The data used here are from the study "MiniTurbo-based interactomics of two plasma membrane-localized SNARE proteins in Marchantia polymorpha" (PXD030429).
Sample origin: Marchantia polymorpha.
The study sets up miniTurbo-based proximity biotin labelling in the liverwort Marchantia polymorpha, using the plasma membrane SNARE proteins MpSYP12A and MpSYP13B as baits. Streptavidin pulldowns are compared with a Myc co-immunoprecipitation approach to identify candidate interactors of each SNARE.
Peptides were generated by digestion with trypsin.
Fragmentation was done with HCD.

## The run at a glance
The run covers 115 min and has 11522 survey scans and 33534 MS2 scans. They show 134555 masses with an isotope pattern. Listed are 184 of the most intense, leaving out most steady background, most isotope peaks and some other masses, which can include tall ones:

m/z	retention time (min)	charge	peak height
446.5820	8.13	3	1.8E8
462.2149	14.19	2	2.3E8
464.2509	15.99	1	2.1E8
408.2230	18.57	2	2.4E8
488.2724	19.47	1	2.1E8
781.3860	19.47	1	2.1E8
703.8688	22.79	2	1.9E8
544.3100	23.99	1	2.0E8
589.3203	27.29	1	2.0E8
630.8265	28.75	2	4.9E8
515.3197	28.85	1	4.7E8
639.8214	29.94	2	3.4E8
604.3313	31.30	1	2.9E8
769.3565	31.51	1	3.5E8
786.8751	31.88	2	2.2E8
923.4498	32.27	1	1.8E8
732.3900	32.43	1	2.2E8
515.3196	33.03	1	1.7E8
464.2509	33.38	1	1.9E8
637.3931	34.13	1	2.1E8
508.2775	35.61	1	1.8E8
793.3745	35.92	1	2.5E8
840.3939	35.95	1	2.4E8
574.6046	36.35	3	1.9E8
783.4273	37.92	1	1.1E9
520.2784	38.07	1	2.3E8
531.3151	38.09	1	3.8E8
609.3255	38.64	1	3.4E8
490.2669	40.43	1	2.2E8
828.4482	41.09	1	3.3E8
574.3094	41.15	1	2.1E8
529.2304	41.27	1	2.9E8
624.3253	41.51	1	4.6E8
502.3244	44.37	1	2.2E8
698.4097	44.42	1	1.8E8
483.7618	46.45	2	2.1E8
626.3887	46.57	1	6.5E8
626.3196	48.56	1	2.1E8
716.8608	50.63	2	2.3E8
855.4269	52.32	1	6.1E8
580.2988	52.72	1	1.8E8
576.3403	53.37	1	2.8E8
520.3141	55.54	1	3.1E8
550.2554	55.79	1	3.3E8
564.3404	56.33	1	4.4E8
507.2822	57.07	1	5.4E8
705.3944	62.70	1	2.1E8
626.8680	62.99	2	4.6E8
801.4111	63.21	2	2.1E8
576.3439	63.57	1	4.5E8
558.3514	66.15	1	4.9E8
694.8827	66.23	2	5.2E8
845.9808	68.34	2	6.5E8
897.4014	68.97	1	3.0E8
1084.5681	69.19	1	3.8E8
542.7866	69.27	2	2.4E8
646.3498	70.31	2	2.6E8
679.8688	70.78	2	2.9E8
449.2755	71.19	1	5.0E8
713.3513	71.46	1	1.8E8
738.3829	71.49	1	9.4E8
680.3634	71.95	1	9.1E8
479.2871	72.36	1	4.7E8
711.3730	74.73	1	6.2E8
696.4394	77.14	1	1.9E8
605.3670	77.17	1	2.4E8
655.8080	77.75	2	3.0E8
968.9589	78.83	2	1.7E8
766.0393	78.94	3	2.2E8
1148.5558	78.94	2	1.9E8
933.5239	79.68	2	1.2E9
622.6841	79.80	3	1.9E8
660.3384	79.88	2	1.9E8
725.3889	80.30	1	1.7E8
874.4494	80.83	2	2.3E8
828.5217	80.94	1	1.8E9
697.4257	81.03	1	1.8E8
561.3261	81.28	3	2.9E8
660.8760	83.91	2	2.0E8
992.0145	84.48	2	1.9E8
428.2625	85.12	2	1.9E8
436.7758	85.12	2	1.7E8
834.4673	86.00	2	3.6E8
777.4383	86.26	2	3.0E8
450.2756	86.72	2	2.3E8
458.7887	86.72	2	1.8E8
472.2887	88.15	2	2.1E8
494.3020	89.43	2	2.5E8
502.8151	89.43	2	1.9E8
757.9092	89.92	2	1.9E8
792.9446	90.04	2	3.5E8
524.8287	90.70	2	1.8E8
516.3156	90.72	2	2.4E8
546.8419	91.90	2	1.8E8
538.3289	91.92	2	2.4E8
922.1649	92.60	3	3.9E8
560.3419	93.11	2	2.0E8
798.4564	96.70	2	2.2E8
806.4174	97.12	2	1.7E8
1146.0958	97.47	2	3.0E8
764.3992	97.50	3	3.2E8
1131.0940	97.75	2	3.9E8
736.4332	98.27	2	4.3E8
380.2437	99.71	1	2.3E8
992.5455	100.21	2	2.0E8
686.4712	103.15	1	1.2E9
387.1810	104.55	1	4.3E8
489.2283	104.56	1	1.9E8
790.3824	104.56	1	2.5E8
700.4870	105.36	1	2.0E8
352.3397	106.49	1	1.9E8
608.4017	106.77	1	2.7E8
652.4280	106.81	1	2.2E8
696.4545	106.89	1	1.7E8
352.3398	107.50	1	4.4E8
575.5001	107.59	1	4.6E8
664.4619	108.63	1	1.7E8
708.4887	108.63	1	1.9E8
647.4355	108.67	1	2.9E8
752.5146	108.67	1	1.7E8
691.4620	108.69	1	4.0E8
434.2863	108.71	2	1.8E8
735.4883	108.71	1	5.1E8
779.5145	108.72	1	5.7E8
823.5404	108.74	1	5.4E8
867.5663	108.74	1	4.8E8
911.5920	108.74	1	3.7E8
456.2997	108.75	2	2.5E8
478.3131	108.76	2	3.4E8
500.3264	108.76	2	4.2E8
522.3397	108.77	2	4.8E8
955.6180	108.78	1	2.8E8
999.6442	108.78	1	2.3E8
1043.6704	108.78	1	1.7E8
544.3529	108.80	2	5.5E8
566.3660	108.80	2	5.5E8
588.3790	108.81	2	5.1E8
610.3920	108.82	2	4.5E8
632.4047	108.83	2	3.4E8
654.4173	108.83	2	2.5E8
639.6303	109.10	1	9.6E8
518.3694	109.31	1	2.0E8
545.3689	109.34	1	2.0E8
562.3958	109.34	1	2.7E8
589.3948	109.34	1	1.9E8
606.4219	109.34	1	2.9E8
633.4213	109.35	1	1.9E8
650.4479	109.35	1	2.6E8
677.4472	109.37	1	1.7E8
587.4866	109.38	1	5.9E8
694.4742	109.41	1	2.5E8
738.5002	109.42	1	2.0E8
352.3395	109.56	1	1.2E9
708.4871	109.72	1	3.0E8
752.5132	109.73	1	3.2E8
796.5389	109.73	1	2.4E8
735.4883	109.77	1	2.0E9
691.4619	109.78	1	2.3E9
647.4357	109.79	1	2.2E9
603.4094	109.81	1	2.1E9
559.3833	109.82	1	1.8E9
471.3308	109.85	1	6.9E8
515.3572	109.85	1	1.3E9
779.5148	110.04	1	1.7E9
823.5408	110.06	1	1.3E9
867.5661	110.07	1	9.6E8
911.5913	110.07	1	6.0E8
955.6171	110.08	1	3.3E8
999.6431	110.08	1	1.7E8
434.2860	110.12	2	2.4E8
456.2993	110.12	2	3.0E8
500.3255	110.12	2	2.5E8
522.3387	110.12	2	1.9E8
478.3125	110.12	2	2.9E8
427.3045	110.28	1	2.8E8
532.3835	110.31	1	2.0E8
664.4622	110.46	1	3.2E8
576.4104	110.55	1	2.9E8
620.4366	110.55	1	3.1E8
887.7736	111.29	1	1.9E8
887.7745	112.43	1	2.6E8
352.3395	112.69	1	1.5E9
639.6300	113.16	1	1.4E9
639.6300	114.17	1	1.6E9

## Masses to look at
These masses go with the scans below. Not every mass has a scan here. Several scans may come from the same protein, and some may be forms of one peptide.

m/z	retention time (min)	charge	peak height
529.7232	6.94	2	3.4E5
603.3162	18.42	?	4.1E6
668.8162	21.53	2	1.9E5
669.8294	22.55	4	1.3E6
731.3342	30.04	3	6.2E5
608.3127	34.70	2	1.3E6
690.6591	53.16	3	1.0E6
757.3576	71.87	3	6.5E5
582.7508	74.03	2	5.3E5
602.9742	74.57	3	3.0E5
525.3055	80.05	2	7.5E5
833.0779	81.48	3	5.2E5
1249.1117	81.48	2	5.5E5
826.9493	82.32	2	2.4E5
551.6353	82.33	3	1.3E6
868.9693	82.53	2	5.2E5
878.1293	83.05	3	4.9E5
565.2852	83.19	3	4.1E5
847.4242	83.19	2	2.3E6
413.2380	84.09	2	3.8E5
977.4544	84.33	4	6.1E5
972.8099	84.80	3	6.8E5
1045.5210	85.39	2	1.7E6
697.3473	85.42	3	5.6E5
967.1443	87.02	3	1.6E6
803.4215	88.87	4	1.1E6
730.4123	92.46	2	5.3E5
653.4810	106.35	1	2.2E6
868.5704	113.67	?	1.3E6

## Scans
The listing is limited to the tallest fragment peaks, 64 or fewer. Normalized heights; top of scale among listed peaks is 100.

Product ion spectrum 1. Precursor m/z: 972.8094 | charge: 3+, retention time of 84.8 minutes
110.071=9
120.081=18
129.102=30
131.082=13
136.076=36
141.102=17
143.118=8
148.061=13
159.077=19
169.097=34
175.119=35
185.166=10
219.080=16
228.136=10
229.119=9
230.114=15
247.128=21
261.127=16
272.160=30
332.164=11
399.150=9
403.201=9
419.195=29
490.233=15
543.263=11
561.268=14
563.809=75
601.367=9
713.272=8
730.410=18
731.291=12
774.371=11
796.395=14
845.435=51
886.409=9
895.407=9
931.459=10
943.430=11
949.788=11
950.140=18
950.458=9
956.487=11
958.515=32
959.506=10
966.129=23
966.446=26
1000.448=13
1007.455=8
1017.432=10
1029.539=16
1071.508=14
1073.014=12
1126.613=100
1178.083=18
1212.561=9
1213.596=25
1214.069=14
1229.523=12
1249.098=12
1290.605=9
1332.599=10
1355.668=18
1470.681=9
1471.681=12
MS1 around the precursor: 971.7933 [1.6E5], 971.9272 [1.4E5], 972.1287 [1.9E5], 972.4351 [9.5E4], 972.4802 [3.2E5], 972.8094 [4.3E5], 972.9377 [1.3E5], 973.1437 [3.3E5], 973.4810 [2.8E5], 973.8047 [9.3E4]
Annotation:
y1: 175.119
y5: 601.367
y6: 730.410
y7: 845.435
y8: 958.515
y9: 1029.539
y10: 1126.613
y10++: 563.809
y13: 1355.668
y14: 1470.681
y19++: 1071.508
y22++: 1178.083
y23++: 1213.596
y24++: 1249.098
b2: 159.077
b3: 272.160
b4: 419.195
b5: 490.233
b6: 561.268
b9: 774.371
b13: 1332.599
b18++: 895.407
b6-H2O: 543.263
b18-H2O++: 886.409
a2: 131.082
internal-PA-CO: 141.102
internal-PA: 169.097
internal-M[Oxidation]A: 219.080
internal-LD: 229.119
internal-IM[Oxidation]: 261.127
internal-AIM[Oxidation]: 332.164
internal-AIM[Oxidation]A: 403.201
y14 M+1: 1471.681
Best candidate: SAIM[Oxidation]AAGGVWDKELDGGDPAIDEEALIR via the M+1 peak
Confidence: 99%
Source protein: EF-hand domain-containing protein (AXG93_4201s1330, A0A176WD80)

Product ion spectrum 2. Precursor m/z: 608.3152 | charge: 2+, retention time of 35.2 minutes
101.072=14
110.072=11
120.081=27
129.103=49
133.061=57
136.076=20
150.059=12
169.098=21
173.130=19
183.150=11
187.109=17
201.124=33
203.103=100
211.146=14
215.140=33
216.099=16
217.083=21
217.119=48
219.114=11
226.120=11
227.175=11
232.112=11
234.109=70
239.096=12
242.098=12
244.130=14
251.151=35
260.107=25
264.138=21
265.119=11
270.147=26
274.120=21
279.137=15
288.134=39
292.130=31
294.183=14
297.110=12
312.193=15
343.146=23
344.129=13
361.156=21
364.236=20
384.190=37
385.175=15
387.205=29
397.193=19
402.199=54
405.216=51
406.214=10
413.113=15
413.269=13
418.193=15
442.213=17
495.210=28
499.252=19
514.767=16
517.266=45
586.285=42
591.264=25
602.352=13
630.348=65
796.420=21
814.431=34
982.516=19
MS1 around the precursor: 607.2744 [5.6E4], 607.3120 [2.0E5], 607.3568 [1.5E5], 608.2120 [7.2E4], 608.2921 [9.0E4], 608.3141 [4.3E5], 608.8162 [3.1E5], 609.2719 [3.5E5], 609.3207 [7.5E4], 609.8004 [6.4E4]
Annotation:
y1: 133.061
y2: 234.109
y4: 402.199
y6: 586.285
b4: 418.193
b5: 517.266
b6: 630.348
b8: 814.431
b10: 982.516
y2-H2O: 216.099
y2-NH3: 217.083
y4-H2O: 384.190
y4-NH3: 385.175
b5-H2O: 499.252
b8-H2O: 796.420
a6: 602.352
internal-PAT: 270.147
Best candidate: SSDKVLPSPATN
Confidence: 99%
Source protein: EF-hand domain-containing protein (AXG93_4201s1330, A0A176WD80)

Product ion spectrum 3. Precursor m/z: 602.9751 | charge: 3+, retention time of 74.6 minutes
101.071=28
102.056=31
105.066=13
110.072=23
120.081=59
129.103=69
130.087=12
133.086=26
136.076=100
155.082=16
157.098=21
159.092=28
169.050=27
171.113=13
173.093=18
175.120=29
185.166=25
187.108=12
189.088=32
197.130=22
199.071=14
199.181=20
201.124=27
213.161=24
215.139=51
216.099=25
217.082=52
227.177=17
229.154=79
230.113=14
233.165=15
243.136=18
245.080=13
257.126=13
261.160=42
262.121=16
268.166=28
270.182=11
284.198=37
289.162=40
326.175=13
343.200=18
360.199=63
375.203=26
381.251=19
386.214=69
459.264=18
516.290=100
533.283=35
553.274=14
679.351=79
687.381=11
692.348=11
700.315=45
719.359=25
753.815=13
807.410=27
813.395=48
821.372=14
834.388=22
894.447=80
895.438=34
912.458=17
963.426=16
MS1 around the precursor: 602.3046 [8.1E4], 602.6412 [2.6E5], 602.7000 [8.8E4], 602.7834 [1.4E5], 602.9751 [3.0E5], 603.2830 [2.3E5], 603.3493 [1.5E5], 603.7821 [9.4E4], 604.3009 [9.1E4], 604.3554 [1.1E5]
Annotation:
y1: 175.120
y3: 289.162
y4: 360.199
y5: 459.264
y6: 516.290
y7: 679.351
y8: 807.410
y9: 894.447
y14++: 687.381
b2: 217.082
b7: 700.315
b8: 813.395
b9: 912.458
b2-H2O: 199.071
a2: 189.088
internal-PGL: 268.166
internal-GLL: 284.198
internal-PGLL: 381.251
immonium Q: 101.071
immonium E: 102.056
immonium Y: 136.076
Best candidate: SETDPGLLVSQYGVAGGR via the M+1 peak
Confidence: 99%
Source protein: EF-hand domain-containing protein (AXG93_4201s1330, A0A176WD80)

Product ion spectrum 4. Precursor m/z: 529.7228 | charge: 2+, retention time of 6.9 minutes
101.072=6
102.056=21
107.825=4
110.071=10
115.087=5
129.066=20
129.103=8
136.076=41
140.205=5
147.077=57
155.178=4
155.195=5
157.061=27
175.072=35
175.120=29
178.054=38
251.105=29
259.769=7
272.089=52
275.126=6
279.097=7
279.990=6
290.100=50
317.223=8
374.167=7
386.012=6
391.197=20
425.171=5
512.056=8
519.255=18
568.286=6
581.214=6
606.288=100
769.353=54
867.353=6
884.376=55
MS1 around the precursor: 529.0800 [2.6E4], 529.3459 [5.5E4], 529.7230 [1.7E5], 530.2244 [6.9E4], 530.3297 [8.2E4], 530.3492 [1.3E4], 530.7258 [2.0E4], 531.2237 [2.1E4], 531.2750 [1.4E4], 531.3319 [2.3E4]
Annotation:
y1: 175.120
y3: 391.197
y4: 519.255
y5: 606.288
y6: 769.353
y7: 884.376
b2: 175.072
b3: 290.100
y3-NH3: 374.167
y7-NH3: 867.353
b2-H2O: 157.061
b3-H2O: 272.089
a2: 147.077
internal-YS: 251.105
internal-DY: 279.097
immonium Q: 101.072
immonium E: 102.056
immonium Y: 136.076
Best candidate: SSDYSQSER
Confidence: 99%
Source protein: EF-hand domain-containing protein (AXG93_4201s1330, A0A176WD80)

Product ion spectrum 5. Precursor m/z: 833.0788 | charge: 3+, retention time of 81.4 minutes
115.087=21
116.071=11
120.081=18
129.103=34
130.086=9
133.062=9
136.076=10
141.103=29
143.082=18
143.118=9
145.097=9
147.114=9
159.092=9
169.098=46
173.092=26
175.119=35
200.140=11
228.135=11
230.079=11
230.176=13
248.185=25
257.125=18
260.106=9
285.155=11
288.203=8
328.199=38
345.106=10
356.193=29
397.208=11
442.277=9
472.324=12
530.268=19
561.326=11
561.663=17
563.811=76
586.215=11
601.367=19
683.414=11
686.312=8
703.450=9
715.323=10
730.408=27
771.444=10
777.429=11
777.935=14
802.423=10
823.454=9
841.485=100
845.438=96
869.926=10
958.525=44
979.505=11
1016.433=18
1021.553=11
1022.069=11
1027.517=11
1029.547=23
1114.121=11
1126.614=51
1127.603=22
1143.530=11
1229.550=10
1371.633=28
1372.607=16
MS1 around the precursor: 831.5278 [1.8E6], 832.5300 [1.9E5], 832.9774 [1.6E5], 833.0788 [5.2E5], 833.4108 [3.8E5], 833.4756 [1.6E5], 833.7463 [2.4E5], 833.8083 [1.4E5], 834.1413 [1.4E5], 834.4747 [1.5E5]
Annotation:
y1: 175.119
y2: 288.203
y4: 472.324
y5: 601.367
y6: 730.408
y7: 845.438
y8: 958.525
y9: 1029.547
y10: 1126.614
y10++: 563.811
b2: 143.082
b4: 257.125
b5: 356.193
b10: 1027.517
b14: 1371.633
b14++: 686.312
a2: 115.087
a5: 328.199
internal-PA-CO: 141.103
internal-PA: 169.098
internal-DGG: 230.079
internal-AGGV: 285.155
internal-DGGD: 345.106
internal-DPAI: 397.208
immonium W: 159.092
Best candidate: AAGGVWDKELDGGDPAIDEEALIR
Confidence: 99%
Source protein: EF-hand domain-containing protein (AXG93_4201s1330, A0A176WD80)

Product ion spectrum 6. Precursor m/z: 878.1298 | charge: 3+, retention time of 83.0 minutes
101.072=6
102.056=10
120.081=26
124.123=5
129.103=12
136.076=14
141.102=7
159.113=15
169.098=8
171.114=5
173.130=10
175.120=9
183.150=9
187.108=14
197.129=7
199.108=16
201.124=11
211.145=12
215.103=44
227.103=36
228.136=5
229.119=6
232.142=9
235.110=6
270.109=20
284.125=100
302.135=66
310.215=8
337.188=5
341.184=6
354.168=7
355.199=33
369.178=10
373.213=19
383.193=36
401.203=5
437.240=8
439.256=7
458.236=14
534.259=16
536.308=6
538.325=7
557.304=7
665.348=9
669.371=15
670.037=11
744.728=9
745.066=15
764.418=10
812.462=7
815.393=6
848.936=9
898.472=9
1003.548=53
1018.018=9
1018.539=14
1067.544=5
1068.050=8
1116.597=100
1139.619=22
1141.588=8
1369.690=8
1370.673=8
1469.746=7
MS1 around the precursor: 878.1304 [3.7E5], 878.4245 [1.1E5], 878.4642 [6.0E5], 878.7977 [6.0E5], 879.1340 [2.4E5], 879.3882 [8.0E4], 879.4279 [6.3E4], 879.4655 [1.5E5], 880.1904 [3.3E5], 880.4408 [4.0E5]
Annotation:
y1: 175.120
y2: 232.142
y4: 458.236
y5: 557.304
y7: 815.393
y10: 1139.619
y12: 1369.690
y15++: 848.936
y16++: 898.472
y18++: 1003.548
y19++: 1068.050
y20++: 1116.597
b2: 215.103
b3: 302.135
b4: 401.203
b3-H2O: 284.125
b4-H2O: 383.193
a2: 187.108
internal-VT-CO: 173.130
internal-PL-CO: 183.150
internal-VP: 197.129
internal-PE-CO: 199.108
internal-VT: 201.124
internal-PL: 211.145
internal-PE: 227.103
internal-VE: 229.119
internal-PLV: 310.215
internal-EPK-H2O: 337.188
internal-EPK: 355.199
internal-PEPL: 437.240
internal-EPLV: 439.256
internal-PEPLV: 536.308
internal-PLVEV: 538.325
internal-PEPLVE: 665.348
immonium E: 102.056
Best candidate: VDSVPEPLVEVVTEPKVEEVPEGR
Confidence: 99%
Source protein: EF-hand domain-containing protein (AXG93_4201s1330, A0A176WD80)

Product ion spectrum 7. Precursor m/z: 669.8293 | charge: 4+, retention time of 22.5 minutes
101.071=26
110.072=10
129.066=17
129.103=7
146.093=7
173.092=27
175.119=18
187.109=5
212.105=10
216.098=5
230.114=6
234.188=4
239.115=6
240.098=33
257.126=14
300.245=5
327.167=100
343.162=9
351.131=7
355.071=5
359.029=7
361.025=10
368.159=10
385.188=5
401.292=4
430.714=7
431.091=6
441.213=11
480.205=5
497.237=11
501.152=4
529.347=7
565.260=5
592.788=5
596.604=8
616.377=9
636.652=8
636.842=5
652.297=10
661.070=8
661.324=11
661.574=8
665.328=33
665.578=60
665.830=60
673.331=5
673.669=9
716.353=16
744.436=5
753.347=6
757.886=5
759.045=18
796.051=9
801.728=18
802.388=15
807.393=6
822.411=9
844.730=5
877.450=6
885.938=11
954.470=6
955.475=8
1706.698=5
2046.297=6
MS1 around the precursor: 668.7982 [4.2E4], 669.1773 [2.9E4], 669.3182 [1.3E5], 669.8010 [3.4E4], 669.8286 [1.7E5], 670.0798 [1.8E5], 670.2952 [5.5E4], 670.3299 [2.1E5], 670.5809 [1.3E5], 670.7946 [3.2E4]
Annotation:
y1: 175.119
y3: 401.292
y4: 529.347
y5: 616.377
y6: 744.436
y12++: 757.886
y14++: 885.938
y15++: 954.470
y15+++: 636.652
y19+++: 807.393
b2: 257.126
b3: 385.188
b2-H2O: 239.115
b2-NH3: 240.098
b3-NH3: 368.159
a1: 101.071
precursor-H2O++++: 665.328
precursor-NH3++++: 665.578
immonium H: 110.072
precursor-NH3++++ M+1: 665.830
Best candidate: QQQQQQHQQQDRQDQQSQILR
Confidence: 99%
Source protein: EF-hand domain-containing protein (AXG93_4201s1330, A0A176WD80)

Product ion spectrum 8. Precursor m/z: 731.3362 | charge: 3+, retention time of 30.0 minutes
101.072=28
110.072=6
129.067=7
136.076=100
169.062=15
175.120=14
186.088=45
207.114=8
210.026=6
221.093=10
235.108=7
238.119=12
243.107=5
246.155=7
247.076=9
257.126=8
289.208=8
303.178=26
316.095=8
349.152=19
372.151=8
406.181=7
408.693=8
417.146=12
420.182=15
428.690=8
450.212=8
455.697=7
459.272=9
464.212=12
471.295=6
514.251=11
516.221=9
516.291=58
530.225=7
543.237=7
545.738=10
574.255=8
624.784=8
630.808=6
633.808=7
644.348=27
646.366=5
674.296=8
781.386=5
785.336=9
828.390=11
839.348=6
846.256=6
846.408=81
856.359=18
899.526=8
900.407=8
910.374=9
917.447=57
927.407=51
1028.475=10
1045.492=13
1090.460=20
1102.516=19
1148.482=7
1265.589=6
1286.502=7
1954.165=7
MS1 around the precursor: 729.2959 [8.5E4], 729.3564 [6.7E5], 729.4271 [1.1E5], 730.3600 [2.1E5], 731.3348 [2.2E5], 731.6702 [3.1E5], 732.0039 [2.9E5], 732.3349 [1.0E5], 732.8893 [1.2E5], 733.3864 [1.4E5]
Annotation:
y1: 175.120
y2: 246.155
y3: 303.178
y5: 459.272
y6: 516.291
y7: 644.348
y9: 846.408
y10: 917.447
y11: 1045.492
y12: 1102.516
y13: 1265.589
b2: 186.088
b3: 349.152
b5: 543.237
b7: 785.336
b8: 856.359
b8++: 428.690
b9: 927.407
b9++: 464.212
b10: 1090.460
b10++: 545.738
b11++: 574.255
y9-H2O: 828.390
y10-NH3: 900.407
y11-NH3: 1028.475
y11-H2O++: 514.251
y13-NH3++: 624.784
b2-NH3: 169.062
b8-NH3: 839.348
b8-NH3++: 420.182
b9-NH3: 910.374
b9-NH3++: 455.697
internal-GA: 129.067
internal-AY-CO: 207.114
internal-YG: 221.093
internal-AY: 235.108
internal-NQ: 243.107
internal-GQA: 257.126
internal-GQAD: 372.151
immonium Q: 101.072
immonium H: 110.072
immonium Y: 136.076
Best candidate: GQYGHNQAAYGQADSQGGVGAR
Confidence: 99%
Source protein: EF-hand domain-containing protein (AXG93_4201s1330, A0A176WD80)

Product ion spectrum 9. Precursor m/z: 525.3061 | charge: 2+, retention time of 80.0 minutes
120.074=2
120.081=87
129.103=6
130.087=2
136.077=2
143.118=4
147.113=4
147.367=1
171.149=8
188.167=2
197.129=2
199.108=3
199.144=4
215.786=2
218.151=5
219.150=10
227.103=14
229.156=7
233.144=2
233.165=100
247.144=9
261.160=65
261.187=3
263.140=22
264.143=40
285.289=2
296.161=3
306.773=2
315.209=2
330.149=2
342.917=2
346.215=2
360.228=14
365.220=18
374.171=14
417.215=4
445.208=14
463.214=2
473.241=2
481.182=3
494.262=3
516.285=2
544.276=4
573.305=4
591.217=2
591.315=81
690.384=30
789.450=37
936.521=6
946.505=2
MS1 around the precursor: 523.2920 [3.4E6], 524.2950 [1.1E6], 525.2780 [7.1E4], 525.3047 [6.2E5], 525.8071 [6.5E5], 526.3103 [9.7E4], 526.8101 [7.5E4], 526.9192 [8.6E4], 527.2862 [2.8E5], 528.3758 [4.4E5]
Annotation:
y1: 147.113
y2: 218.151
y3: 365.220
y4: 494.262
y5: 591.315
y5++: 296.161
y6: 690.384
y7: 789.450
y8: 936.521
b2: 261.160
b3: 360.228
y1-H2O: 129.103
y1-NH3: 130.087
y5-H2O: 573.305
a2: 233.165
internal-VV-CO: 171.149
internal-VP: 197.129
internal-PE-CO: 199.108
internal-VV: 199.144
internal-FV-CO: 219.150
internal-PE: 227.103
internal-FV: 247.144
internal-FVV: 346.215
internal-PEF: 374.171
internal-PEFA: 445.208
internal-VPEF: 473.241
immonium F: 120.081
Best candidate: LFVVPEFAK
Confidence: 99%
Source protein: EF-hand domain-containing protein (AXG93_4201s1330, A0A176WD80)

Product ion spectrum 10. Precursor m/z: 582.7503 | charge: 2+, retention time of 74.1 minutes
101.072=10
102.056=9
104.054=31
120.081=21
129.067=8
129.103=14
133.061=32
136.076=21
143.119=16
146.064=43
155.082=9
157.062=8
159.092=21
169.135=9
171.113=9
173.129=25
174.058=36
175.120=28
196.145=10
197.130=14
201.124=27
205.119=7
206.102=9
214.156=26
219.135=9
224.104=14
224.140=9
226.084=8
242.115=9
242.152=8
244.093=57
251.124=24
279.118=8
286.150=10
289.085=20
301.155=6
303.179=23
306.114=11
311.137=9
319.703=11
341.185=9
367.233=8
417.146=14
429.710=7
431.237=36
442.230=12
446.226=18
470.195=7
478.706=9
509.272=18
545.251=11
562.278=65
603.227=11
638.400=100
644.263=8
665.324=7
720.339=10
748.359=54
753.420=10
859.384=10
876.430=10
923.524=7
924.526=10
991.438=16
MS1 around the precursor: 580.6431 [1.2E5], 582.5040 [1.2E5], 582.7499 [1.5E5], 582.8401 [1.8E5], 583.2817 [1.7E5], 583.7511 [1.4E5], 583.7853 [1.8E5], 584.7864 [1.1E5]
Annotation:
y1: 175.120
y2: 303.179
y3: 431.237
y4: 562.278
y5: 748.359
y6: 876.430
y7: 991.438
b1: 174.058
b2: 289.085
b3: 417.146
b4: 603.227
y2-NH3: 286.150
y4-NH3: 545.251
y6-NH3: 859.384
a1: 146.064
immonium Q: 101.072
immonium M: 104.054
immonium W: 159.092
Best candidate: [Acetyl]-MDQWMQQR
Confidence: 99%
Source protein: EF-hand domain-containing protein (AXG93_4201s1330, A0A176WD80)

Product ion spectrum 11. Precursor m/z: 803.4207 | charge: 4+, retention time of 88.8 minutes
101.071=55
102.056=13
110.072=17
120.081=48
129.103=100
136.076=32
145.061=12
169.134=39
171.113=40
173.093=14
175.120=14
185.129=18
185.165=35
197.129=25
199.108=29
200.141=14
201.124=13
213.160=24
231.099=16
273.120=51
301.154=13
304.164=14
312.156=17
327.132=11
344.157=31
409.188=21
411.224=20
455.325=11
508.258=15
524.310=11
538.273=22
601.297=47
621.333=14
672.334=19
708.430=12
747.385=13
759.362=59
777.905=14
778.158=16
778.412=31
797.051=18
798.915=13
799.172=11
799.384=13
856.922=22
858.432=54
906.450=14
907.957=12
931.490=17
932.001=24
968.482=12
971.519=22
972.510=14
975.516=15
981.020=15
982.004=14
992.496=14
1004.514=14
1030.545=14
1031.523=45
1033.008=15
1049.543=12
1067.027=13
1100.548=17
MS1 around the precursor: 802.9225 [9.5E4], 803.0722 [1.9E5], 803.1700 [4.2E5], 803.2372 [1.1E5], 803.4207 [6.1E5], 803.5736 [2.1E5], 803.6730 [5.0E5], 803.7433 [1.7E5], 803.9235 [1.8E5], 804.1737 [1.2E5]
Annotation:
y1: 175.120
y2: 304.164
y5: 601.297
y5++: 301.154
y6: 672.334
y7: 759.362
y8: 858.432
y9: 971.519
y10: 1100.548
y18++: 992.496
y28+++: 975.516
y29+++: 1004.514
y30++++: 777.905
b2: 199.108
b17++: 856.922
b18++: 906.450
a2: 171.113
precursor-NH3++++: 798.915
immonium E: 102.056
y30++++ M+1: 778.158
y30++++ M+2: 778.412
precursor-NH3++++ M+1: 799.172
Best candidate: TPSGGLTENAGKIEELDVVAKELVSAPAEER via the M+1 peak
Confidence: 90%
Source protein: protein disulfide-isomerase (AXG93_763s1270, A0A176WRD3)

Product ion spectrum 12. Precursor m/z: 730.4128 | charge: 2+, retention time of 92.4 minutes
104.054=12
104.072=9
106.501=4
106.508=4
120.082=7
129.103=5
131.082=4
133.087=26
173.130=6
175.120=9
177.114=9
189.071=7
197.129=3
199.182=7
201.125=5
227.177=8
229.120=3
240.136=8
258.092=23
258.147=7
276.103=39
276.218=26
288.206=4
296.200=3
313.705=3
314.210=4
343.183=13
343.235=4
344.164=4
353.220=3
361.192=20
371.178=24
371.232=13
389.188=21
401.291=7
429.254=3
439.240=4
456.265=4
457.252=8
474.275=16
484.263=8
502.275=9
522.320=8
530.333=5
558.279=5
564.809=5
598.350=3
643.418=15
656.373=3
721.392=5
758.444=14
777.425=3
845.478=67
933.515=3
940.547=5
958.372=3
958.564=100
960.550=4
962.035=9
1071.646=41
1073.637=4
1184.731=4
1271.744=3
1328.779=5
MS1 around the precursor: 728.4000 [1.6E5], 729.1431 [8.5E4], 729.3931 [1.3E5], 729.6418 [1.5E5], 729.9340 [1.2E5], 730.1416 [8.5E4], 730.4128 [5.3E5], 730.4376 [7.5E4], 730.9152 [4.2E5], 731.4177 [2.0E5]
Annotation:
y1: 175.120
y2: 288.206
y3: 401.291
y4: 530.333
y5: 643.418
y6: 758.444
y7: 845.478
y8: 958.564
y9: 1071.646
y10: 1184.731
y12: 1328.779
b2: 189.071
b3: 276.103
b4: 389.188
b5: 502.275
y8-H2O: 940.547
b3-H2O: 258.092
b4-H2O: 371.178
b5-H2O: 484.263
a4: 361.192
a5: 474.275
internal-SL-CO: 173.130
internal-LI-CO: 199.182
internal-SL: 201.125
internal-LI: 227.177
internal-DI: 229.120
internal-GSL-H2O: 240.136
internal-GSL: 258.147
internal-SLI-H2O: 296.200
internal-SLI: 314.210
internal-GSLI: 371.232
immonium M: 104.054
Best candidate: MGSLILSDIEILR
Confidence: 99%
Source protein: EF-hand domain-containing protein (AXG93_4201s1330, A0A176WD80)

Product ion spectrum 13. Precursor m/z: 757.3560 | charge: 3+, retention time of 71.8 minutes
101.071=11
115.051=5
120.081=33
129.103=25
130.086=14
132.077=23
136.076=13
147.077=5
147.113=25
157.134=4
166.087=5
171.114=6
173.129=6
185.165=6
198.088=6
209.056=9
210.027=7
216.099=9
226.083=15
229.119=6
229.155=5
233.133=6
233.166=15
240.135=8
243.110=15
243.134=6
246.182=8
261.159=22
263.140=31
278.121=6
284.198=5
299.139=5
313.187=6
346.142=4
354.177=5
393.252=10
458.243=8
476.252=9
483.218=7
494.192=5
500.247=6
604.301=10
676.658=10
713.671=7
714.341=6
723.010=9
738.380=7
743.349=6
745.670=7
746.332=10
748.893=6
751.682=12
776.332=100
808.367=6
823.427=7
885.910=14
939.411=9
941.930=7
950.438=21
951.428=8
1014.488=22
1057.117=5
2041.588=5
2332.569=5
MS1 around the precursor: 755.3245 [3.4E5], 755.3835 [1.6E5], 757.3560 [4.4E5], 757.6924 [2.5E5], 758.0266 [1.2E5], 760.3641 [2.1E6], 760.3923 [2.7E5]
Annotation:
y1: 147.113
y2: 246.182
y3: 393.252
y10++: 604.301
y12++: 743.349
y15++: 885.910
y16++: 950.438
y17++: 1014.488
y17+++: 676.658
b2: 243.110
b4: 500.247
b16++: 939.411
y1-H2O: 129.103
y1-NH3: 130.086
y2-NH3: 229.155
y16-NH3++: 941.930
b2-NH3: 226.083
b3-NH3: 354.177
b4-NH3: 483.218
b14-H2O++: 808.367
precursor-NH3+++: 751.682
immonium Q: 101.071
immonium F: 120.081
immonium Y: 136.076
Best candidate: NQKEGVEYDADRDLEDFVK
Confidence: 90%
Source protein: protein disulfide-isomerase (AXG93_763s1270, A0A176WRD3)

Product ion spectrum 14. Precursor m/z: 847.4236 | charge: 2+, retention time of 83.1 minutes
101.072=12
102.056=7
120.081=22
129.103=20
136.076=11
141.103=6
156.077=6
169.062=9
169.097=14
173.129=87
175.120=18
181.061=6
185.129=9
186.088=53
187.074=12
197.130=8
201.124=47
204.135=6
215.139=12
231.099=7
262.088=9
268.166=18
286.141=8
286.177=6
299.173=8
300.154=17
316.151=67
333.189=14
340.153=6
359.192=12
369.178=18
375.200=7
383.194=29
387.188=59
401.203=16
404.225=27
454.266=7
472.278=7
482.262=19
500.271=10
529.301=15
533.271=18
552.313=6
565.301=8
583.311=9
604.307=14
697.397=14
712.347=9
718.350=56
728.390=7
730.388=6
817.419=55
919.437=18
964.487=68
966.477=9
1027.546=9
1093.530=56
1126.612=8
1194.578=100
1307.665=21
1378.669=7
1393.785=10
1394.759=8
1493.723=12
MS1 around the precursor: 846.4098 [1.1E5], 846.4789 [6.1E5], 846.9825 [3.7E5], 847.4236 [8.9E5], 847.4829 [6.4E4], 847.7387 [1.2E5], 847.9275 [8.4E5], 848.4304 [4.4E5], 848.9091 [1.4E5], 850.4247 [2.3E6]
Annotation:
y1: 175.120
y3: 333.189
y4: 404.225
y5: 533.271
y6: 604.307
y7: 718.350
y8: 817.419
y9: 964.487
y10: 1093.530
y11: 1194.578
y12: 1307.665
y14: 1493.723
b2: 201.124
b3: 316.151
b4: 387.188
b5: 500.271
b4-H2O: 369.178
b5-H2O: 482.262
b6-H2O: 583.311
b7-H2O: 712.347
a2: 173.129
a4: 359.192
a5: 472.278
internal-AL: 185.129
internal-NA: 186.088
internal-DA: 187.074
internal-LT-H2O: 197.130
internal-LT: 215.139
internal-TE: 231.099
internal-ALT-H2O: 268.166
internal-VDA: 286.141
internal-ALT: 286.177
internal-DAL: 300.154
internal-DALT: 401.203
immonium E: 102.056
immonium F: 120.081
Best candidate: TVDALTEFVNAEAGTR
Confidence: 99%
Source protein: protein disulfide-isomerase (AXG93_763s1270, A0A176WRD3)

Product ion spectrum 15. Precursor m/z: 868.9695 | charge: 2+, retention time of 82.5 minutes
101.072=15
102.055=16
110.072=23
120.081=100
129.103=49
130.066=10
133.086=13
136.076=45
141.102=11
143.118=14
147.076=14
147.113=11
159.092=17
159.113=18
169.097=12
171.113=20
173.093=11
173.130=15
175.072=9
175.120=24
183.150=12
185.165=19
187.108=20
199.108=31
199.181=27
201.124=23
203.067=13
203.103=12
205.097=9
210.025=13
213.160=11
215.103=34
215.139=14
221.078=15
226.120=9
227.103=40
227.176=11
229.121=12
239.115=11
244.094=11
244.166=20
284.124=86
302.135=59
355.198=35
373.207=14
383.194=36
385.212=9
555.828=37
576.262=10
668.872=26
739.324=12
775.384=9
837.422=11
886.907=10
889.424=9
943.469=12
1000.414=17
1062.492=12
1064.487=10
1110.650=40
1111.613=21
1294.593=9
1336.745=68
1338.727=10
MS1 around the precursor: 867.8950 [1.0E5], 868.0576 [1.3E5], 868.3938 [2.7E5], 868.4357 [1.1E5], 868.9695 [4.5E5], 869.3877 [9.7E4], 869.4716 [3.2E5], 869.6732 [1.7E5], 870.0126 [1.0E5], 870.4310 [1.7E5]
Against scan 6, the neutral mass is about 895.44 Da lighter. Shared peaks include that scan's b2 and b3. Moved by the same mass, divided by the ion's charge: that scan's y18++ to 555.828 (y10++ here), y20++ to 668.872 (y12++ here).
Annotation:
y1: 147.113
y2: 244.166
y3: 373.207
y10: 1110.650
y10++: 555.828
y12: 1336.745
y12++: 668.872
b2: 215.103
b3: 302.135
y1-H2O: 129.103
y3-H2O: 355.198
b3-H2O: 284.124
b4-H2O: 383.194
a2: 187.108
immonium E: 102.055
Best candidate: VDSVPEPLVEVVTEPK
Confidence: 99%
Source protein: EF-hand domain-containing protein (AXG93_4201s1330, A0A176WD80)

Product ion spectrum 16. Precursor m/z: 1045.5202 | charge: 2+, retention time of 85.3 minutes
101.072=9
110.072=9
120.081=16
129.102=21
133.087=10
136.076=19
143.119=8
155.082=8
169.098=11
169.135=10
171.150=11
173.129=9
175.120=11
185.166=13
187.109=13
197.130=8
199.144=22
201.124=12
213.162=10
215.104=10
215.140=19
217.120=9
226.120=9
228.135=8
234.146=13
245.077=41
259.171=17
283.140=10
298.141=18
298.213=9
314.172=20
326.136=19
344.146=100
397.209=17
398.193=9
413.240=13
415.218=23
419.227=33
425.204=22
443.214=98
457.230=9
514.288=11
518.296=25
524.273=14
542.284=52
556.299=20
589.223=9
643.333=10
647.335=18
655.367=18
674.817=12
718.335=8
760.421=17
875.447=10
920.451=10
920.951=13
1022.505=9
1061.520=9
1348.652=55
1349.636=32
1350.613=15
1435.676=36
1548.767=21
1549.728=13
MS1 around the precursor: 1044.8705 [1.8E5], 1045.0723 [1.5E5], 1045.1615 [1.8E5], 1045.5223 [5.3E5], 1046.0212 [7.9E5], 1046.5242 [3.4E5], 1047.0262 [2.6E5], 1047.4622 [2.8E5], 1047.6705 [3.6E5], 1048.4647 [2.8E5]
Annotation:
y2: 234.146
y4: 419.227
y5: 518.296
y6: 647.335
y7: 760.421
y8: 875.447
y9: 1022.505
y12: 1348.652
y12++: 674.817
y13: 1435.676
y13++: 718.335
y14: 1548.767
b2: 245.077
b3: 344.146
b4: 443.214
b5: 542.284
b6: 655.367
y1-H2O: 129.102
y2-NH3: 217.120
b3-H2O: 326.136
b4-H2O: 425.204
b5-H2O: 524.273
a4: 415.218
a5: 514.288
internal-VV-CO: 171.150
internal-LS-CO: 173.129
internal-VL-CO: 185.166
internal-DV-CO: 187.109
internal-VV: 199.144
internal-LS: 201.124
internal-VL: 213.162
internal-DV: 215.104
internal-VVV: 298.213
internal-DVV: 314.172
internal-DVVV: 413.240
internal-DLEV: 457.230
internal-PDNFD: 589.223
immonium Q: 101.072
immonium F: 120.081
Best candidate: EDVVVLSPDNFDLEVGQSK
Confidence: 99%
Source protein: protein disulfide-isomerase (AXG93_763s1270, A0A176WRD3)

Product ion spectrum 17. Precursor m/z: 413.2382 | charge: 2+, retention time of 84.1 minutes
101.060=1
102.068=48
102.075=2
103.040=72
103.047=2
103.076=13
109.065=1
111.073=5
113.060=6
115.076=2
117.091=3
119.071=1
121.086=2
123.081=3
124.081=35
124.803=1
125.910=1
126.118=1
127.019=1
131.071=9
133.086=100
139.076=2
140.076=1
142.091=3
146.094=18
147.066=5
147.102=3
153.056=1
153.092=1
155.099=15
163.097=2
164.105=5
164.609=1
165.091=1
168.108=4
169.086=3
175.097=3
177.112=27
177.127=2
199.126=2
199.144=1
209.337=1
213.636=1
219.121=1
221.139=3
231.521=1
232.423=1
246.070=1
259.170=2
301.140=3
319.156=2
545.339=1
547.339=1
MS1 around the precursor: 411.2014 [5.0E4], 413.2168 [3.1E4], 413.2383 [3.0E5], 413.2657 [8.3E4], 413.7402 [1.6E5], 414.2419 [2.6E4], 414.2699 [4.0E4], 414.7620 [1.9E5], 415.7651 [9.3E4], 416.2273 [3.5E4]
Annotation: -
Best candidate: no confident match

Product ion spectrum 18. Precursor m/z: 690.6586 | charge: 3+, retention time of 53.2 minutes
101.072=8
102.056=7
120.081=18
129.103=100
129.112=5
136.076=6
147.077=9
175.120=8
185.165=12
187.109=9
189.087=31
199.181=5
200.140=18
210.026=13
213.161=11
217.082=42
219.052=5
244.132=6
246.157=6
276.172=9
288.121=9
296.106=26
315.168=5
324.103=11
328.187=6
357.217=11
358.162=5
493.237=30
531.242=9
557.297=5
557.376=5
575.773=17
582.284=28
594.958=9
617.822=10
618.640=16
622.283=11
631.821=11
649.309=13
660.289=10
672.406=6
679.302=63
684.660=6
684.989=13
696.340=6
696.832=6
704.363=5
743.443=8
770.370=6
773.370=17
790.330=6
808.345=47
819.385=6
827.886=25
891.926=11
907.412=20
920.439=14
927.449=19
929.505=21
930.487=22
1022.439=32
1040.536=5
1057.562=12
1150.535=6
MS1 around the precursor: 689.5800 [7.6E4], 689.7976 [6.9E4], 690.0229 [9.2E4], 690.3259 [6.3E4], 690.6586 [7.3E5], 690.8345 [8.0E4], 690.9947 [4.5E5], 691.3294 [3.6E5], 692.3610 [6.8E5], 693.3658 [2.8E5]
Annotation:
y1: 175.120
y5: 493.237
y6: 622.283
y7: 679.302
y8: 808.345
y9: 907.412
y10: 1022.439
y11: 1150.535
y11++: 575.773
y12++: 649.309
y14++: 770.370
y15++: 827.886
y16++: 891.926
y16+++: 594.958
y17++: 927.449
y17+++: 618.640
b2: 217.082
b3: 288.121
b5: 531.242
b6: 660.289
b7: 773.370
b8: 920.439
b10++: 582.284
b11++: 631.821
b12++: 696.340
y8-H2O: 790.330
a2: 189.087
precursor-H2O+++: 684.660
precursor-NH3+++: 684.989
internal-AK: 200.140
internal-KD: 244.132
internal-FK: 276.172
internal-AKD: 315.168
internal-DEI: 358.162
immonium E: 102.056
immonium F: 120.081
Best candidate: SEAKDEIFKDVEGEGSSSR
Confidence: 99%
Source protein: EF-hand domain-containing protein (AXG93_4201s1330, A0A176WD80)

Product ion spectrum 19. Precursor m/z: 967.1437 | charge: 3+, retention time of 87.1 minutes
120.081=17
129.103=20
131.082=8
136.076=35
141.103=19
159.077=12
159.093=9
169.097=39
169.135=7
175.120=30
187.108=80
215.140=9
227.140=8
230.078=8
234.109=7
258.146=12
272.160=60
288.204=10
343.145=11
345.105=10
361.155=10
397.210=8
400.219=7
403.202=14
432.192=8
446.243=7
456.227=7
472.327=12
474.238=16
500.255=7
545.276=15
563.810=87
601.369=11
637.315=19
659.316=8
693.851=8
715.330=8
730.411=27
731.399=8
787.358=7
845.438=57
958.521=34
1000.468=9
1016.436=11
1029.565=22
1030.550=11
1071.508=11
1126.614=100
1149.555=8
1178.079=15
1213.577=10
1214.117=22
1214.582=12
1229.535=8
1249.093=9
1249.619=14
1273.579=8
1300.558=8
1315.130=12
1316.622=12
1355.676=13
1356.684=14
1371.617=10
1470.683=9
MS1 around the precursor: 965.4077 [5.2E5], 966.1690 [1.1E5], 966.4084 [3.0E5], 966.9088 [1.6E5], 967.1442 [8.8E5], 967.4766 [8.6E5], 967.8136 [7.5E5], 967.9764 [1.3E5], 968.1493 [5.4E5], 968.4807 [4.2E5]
Against scan 5, this peptide measures about 402.19 Da heavier. Shared peaks include that scan's y4, y5, y6, y7, y8, y9, y10 and y10++. Shifted by that mass: scan 5's b2 to 545.276 (b6 here), b4 to 659.316 (b8 here).
Annotation:
y1: 175.120
y2: 288.204
y4: 472.327
y5: 601.369
y6: 730.411
y7: 845.438
y8: 958.521
y9: 1029.565
y10: 1126.614
y10++: 563.810
y13: 1355.676
y19++: 1071.508
y21++: 1149.555
y22++: 1178.079
y23++: 1213.577
b2: 159.077
b3: 272.160
b4: 403.202
b5: 474.238
b6: 545.276
b8: 659.316
b13: 1316.622
b5-H2O: 456.227
a2: 131.082
a5: 446.243
internal-PA-CO: 141.103
internal-PA: 169.097
internal-DGG: 230.078
internal-KE: 258.146
internal-DGGD: 345.105
internal-DPAI: 397.210
immonium W: 159.093
y13 M+1: 1356.684
Best candidate: SAIMAAGGVWDKELDGGDPAIDEEALIR
Confidence: 99%
Source protein: EF-hand domain-containing protein (AXG93_4201s1330, A0A176WD80)

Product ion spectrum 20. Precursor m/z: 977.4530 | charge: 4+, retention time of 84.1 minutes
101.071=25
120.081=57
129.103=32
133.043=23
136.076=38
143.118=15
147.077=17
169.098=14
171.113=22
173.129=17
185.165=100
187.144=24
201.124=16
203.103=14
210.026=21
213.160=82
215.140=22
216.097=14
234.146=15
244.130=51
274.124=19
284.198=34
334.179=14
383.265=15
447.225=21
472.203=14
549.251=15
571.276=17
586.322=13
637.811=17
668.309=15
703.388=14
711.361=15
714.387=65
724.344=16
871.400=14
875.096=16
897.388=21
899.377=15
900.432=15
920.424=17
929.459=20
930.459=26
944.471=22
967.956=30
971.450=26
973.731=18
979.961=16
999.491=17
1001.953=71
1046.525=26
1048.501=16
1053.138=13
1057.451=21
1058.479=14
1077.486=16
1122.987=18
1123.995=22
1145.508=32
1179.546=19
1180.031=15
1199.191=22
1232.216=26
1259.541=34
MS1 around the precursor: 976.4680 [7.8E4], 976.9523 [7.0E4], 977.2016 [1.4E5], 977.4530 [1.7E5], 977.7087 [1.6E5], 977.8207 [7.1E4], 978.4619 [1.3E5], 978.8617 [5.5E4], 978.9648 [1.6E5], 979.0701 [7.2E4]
Annotation:
y2: 234.146
y5: 549.251
y18++: 1001.953
y18+++: 668.309
y21++: 1180.031
y30+++: 1145.508
b2: 213.160
b11++: 637.811
y1-H2O: 129.103
y19-NH3++: 1057.451
b18-H2O++: 1048.501
a2: 185.165
immonium Q: 101.071
immonium F: 120.081
immonium C(cam): 133.043
Best candidate: LVVC[Carbamidomethyl]WTGKDSQIC[Carbamidomethyl]LN[Deamidated]QPISFEHDAVDVEDEGESK via the M+1 peak
Confidence: 30%
Other candidates: LVVC[Carbamidomethyl]WTGKDSQIC[Carbamidomethyl]LNQPISFEHDAVDVEDEGESK via the M+2 peak (confidence 15%); LVVC[Carbamidomethyl]WTGKDSQ[Deamidated]IC[Carbamidomethyl]LNQPISFEHDAVDVEDEGESK via the M+1 peak (confidence 5%); LVVC[Carbamidomethyl]WTGKDSQIC[Carbamidomethyl]LNQ[Deamidated]PISFEHDAVDVEDEGESK via the M+1 peak (confidence 5%)
A deamidated peptide is hard to tell from a heavier isotope of the unmodified one.
Source protein: EF-hand domain-containing protein (AXG93_4201s1330, A0A176WD80), if the peptide is right

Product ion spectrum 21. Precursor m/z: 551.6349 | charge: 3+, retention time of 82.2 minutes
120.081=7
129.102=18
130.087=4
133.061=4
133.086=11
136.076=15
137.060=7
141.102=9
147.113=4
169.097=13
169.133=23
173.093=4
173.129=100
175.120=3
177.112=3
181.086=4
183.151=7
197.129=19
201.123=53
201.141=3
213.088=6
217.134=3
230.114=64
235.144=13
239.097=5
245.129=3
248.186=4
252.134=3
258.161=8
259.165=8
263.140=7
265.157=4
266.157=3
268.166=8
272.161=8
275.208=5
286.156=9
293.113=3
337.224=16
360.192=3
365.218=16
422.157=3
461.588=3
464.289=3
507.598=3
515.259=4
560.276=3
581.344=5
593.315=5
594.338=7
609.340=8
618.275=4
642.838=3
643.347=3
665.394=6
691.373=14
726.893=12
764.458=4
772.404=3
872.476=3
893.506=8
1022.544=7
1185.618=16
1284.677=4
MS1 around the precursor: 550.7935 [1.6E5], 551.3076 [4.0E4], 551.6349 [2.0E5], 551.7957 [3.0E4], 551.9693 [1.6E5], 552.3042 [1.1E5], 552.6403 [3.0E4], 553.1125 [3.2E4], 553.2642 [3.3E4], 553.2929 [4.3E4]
Annotation:
y1: 147.113
y2: 275.208
y6: 665.394
y7: 764.458
y8: 893.506
y9: 1022.544
y10: 1185.618
y10++: 593.315
y11: 1284.677
y11++: 642.838
y12++: 691.373
y13++: 726.893
b2: 201.123
b3: 272.161
y1-H2O: 129.102
y1-NH3: 130.087
a2: 173.129
internal-AP-CO: 141.102
internal-AP: 169.097
internal-PV-CO: 169.133
internal-AT: 173.093
internal-PV: 197.129
internal-VY-CO: 235.144
internal-VY: 263.140
internal-APV: 268.166
internal-YE: 293.113
internal-PVY: 360.192
internal-YEE: 422.157
internal-PVYEE: 618.275
immonium F: 120.081
immonium Y: 136.076
Best candidate: SLAPVYEEVATAFKK
Confidence: 99%
Source protein: protein disulfide-isomerase (AXG93_763s1270, A0A176WRD3)

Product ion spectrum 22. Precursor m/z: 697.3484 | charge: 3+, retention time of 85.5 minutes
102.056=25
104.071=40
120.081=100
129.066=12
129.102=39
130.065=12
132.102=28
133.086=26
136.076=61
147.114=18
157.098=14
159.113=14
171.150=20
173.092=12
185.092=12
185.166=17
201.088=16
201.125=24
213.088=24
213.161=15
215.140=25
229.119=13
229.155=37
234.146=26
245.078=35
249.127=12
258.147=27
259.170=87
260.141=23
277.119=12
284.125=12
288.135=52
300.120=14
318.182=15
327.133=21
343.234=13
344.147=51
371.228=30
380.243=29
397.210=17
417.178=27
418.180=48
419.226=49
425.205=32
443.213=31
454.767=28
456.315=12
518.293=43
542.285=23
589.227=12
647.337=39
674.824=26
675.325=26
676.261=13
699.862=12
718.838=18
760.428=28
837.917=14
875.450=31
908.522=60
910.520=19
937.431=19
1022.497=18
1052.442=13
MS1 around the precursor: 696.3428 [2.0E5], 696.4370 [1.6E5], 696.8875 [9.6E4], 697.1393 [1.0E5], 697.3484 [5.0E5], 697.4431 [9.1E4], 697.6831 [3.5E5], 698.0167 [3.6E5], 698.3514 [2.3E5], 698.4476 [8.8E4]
Same neutral mass as scan 16, at another charge and at about the same time. Shared peaks include scan 16's b5, y2, y4, y5, y6, y7, y8 and y12++.
Annotation:
y1: 147.114
y2: 234.146
y4: 419.226
y5: 518.293
y6: 647.337
y7: 760.428
y8: 875.450
y12++: 674.824
b2: 245.078
b3: 344.147
b4: 443.213
b5: 542.285
y1-H2O: 129.102
y3-NH3++: 173.092
b4-H2O: 425.205
a1: 102.056
internal-SPD: 300.120
internal-PDN: 327.133
internal-PDNFD: 589.227
immonium F: 120.081
y12++ M+1: 675.325
Best candidate: EDVVVLSPDNFDLEVGQSK
Confidence: 99%
Source protein: protein disulfide-isomerase (AXG93_763s1270, A0A176WRD3)

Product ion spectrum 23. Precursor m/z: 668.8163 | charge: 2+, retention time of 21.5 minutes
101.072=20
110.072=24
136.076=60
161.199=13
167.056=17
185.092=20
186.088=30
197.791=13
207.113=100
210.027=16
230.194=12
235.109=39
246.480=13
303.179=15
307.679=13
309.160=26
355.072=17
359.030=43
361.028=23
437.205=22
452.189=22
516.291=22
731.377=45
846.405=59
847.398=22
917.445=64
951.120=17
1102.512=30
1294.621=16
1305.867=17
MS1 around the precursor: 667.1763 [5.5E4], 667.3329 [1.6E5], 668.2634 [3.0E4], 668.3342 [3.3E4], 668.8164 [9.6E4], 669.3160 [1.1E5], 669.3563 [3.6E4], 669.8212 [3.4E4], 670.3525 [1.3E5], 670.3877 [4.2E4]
Compared with scan 8, this peptide measures about 855.37 Da lighter. Recurring here: that scan's y3, y6, y9, y10 and y12.
Annotation:
y3: 303.179
y6: 516.291
y8: 731.377
y9: 846.405
y10: 917.445
y12: 1102.512
b2: 235.109
a2: 207.113
internal-GQ: 186.088
immonium Q: 101.072
immonium Y: 136.076
Best candidate: AYGQADSQGGVGAR
Confidence: 90%
Source protein: EF-hand domain-containing protein (AXG93_4201s1330, A0A176WD80)

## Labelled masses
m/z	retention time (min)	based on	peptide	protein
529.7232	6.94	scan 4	SSDYSQSER	EF-hand domain-containing protein (A0A176WD80)
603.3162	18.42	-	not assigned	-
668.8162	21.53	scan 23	AYGQADSQGGVGAR	EF-hand domain-containing protein (A0A176WD80)
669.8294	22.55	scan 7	QQQQQQHQQQDRQDQQSQILR	EF-hand domain-containing protein (A0A176WD80)
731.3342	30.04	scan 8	GQYGHNQAAYGQADSQGGVGAR	EF-hand domain-containing protein (A0A176WD80)
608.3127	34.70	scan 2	SSDKVLPSPATN	EF-hand domain-containing protein (A0A176WD80)
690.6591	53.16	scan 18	SEAKDEIFKDVEGEGSSSR	EF-hand domain-containing protein (A0A176WD80)
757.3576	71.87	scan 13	NQKEGVEYDADRDLEDFVK	protein disulfide-isomerase (A0A176WRD3)
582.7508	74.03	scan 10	[Acetyl]-MDQWMQQR	EF-hand domain-containing protein (A0A176WD80)
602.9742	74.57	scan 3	SETDPGLLVSQYGVAGGR via the M+1 peak	EF-hand domain-containing protein (A0A176WD80)
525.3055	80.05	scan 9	LFVVPEFAK	EF-hand domain-containing protein (A0A176WD80)
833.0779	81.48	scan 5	AAGGVWDKELDGGDPAIDEEALIR	EF-hand domain-containing protein (A0A176WD80)
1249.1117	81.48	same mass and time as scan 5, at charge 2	AAGGVWDKELDGGDPAIDEEALIR	EF-hand domain-containing protein (A0A176WD80)
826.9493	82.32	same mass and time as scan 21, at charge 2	SLAPVYEEVATAFKK	protein disulfide-isomerase (A0A176WRD3)
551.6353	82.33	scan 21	SLAPVYEEVATAFKK	protein disulfide-isomerase (A0A176WRD3)
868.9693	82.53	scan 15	VDSVPEPLVEVVTEPK	EF-hand domain-containing protein (A0A176WD80)
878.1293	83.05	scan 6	VDSVPEPLVEVVTEPKVEEVPEGR	EF-hand domain-containing protein (A0A176WD80)
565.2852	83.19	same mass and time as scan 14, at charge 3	TVDALTEFVNAEAGTR	protein disulfide-isomerase (A0A176WRD3)
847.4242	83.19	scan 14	TVDALTEFVNAEAGTR	protein disulfide-isomerase (A0A176WRD3)
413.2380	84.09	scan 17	not assigned	-
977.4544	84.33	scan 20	LVVC[Carbamidomethyl]WTGKDSQIC[Carbamidomethyl]LN[Deamidated]QPISFEHDAVDVEDEGESK via the M+1 peak (only a guess)	EF-hand domain-containing protein (A0A176WD80), if the peptide is right
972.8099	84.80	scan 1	SAIM[Oxidation]AAGGVWDKELDGGDPAIDEEALIR via the M+1 peak	EF-hand domain-containing protein (A0A176WD80)
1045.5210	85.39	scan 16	EDVVVLSPDNFDLEVGQSK	protein disulfide-isomerase (A0A176WRD3)
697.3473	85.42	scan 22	EDVVVLSPDNFDLEVGQSK	protein disulfide-isomerase (A0A176WRD3)
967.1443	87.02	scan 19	SAIMAAGGVWDKELDGGDPAIDEEALIR	EF-hand domain-containing protein (A0A176WD80)
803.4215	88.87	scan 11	TPSGGLTENAGKIEELDVVAKELVSAPAEER via the M+1 peak	protein disulfide-isomerase (A0A176WRD3)
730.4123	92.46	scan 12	MGSLILSDIEILR	EF-hand domain-containing protein (A0A176WD80)
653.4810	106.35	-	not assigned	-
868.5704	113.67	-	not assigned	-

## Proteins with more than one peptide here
- Scans 1, 2, 3, 4, 5, 6, 7, 8, 9, 10, 12, 15, 18, 19 and 23: 14 peptides of EF-hand domain-containing protein (AXG93_4201s1330, A0A176WD80). These scans cover residues 1-8, 299-329, 347-367, 437-454, 663-671, 711-722, 775-802, 1013-1025, 1041-1059 and 1088-1111 of its 1302 residues. Scan 20 may belong here too.
- Scans 11, 13, 14, 16, 21 and 22: 5 peptides of protein disulfide-isomerase (AXG93_763s1270, A0A176WRD3). These scans cover residues 27-45, 122-137, 180-194, 229-247 and 258-288 of its 365 residues.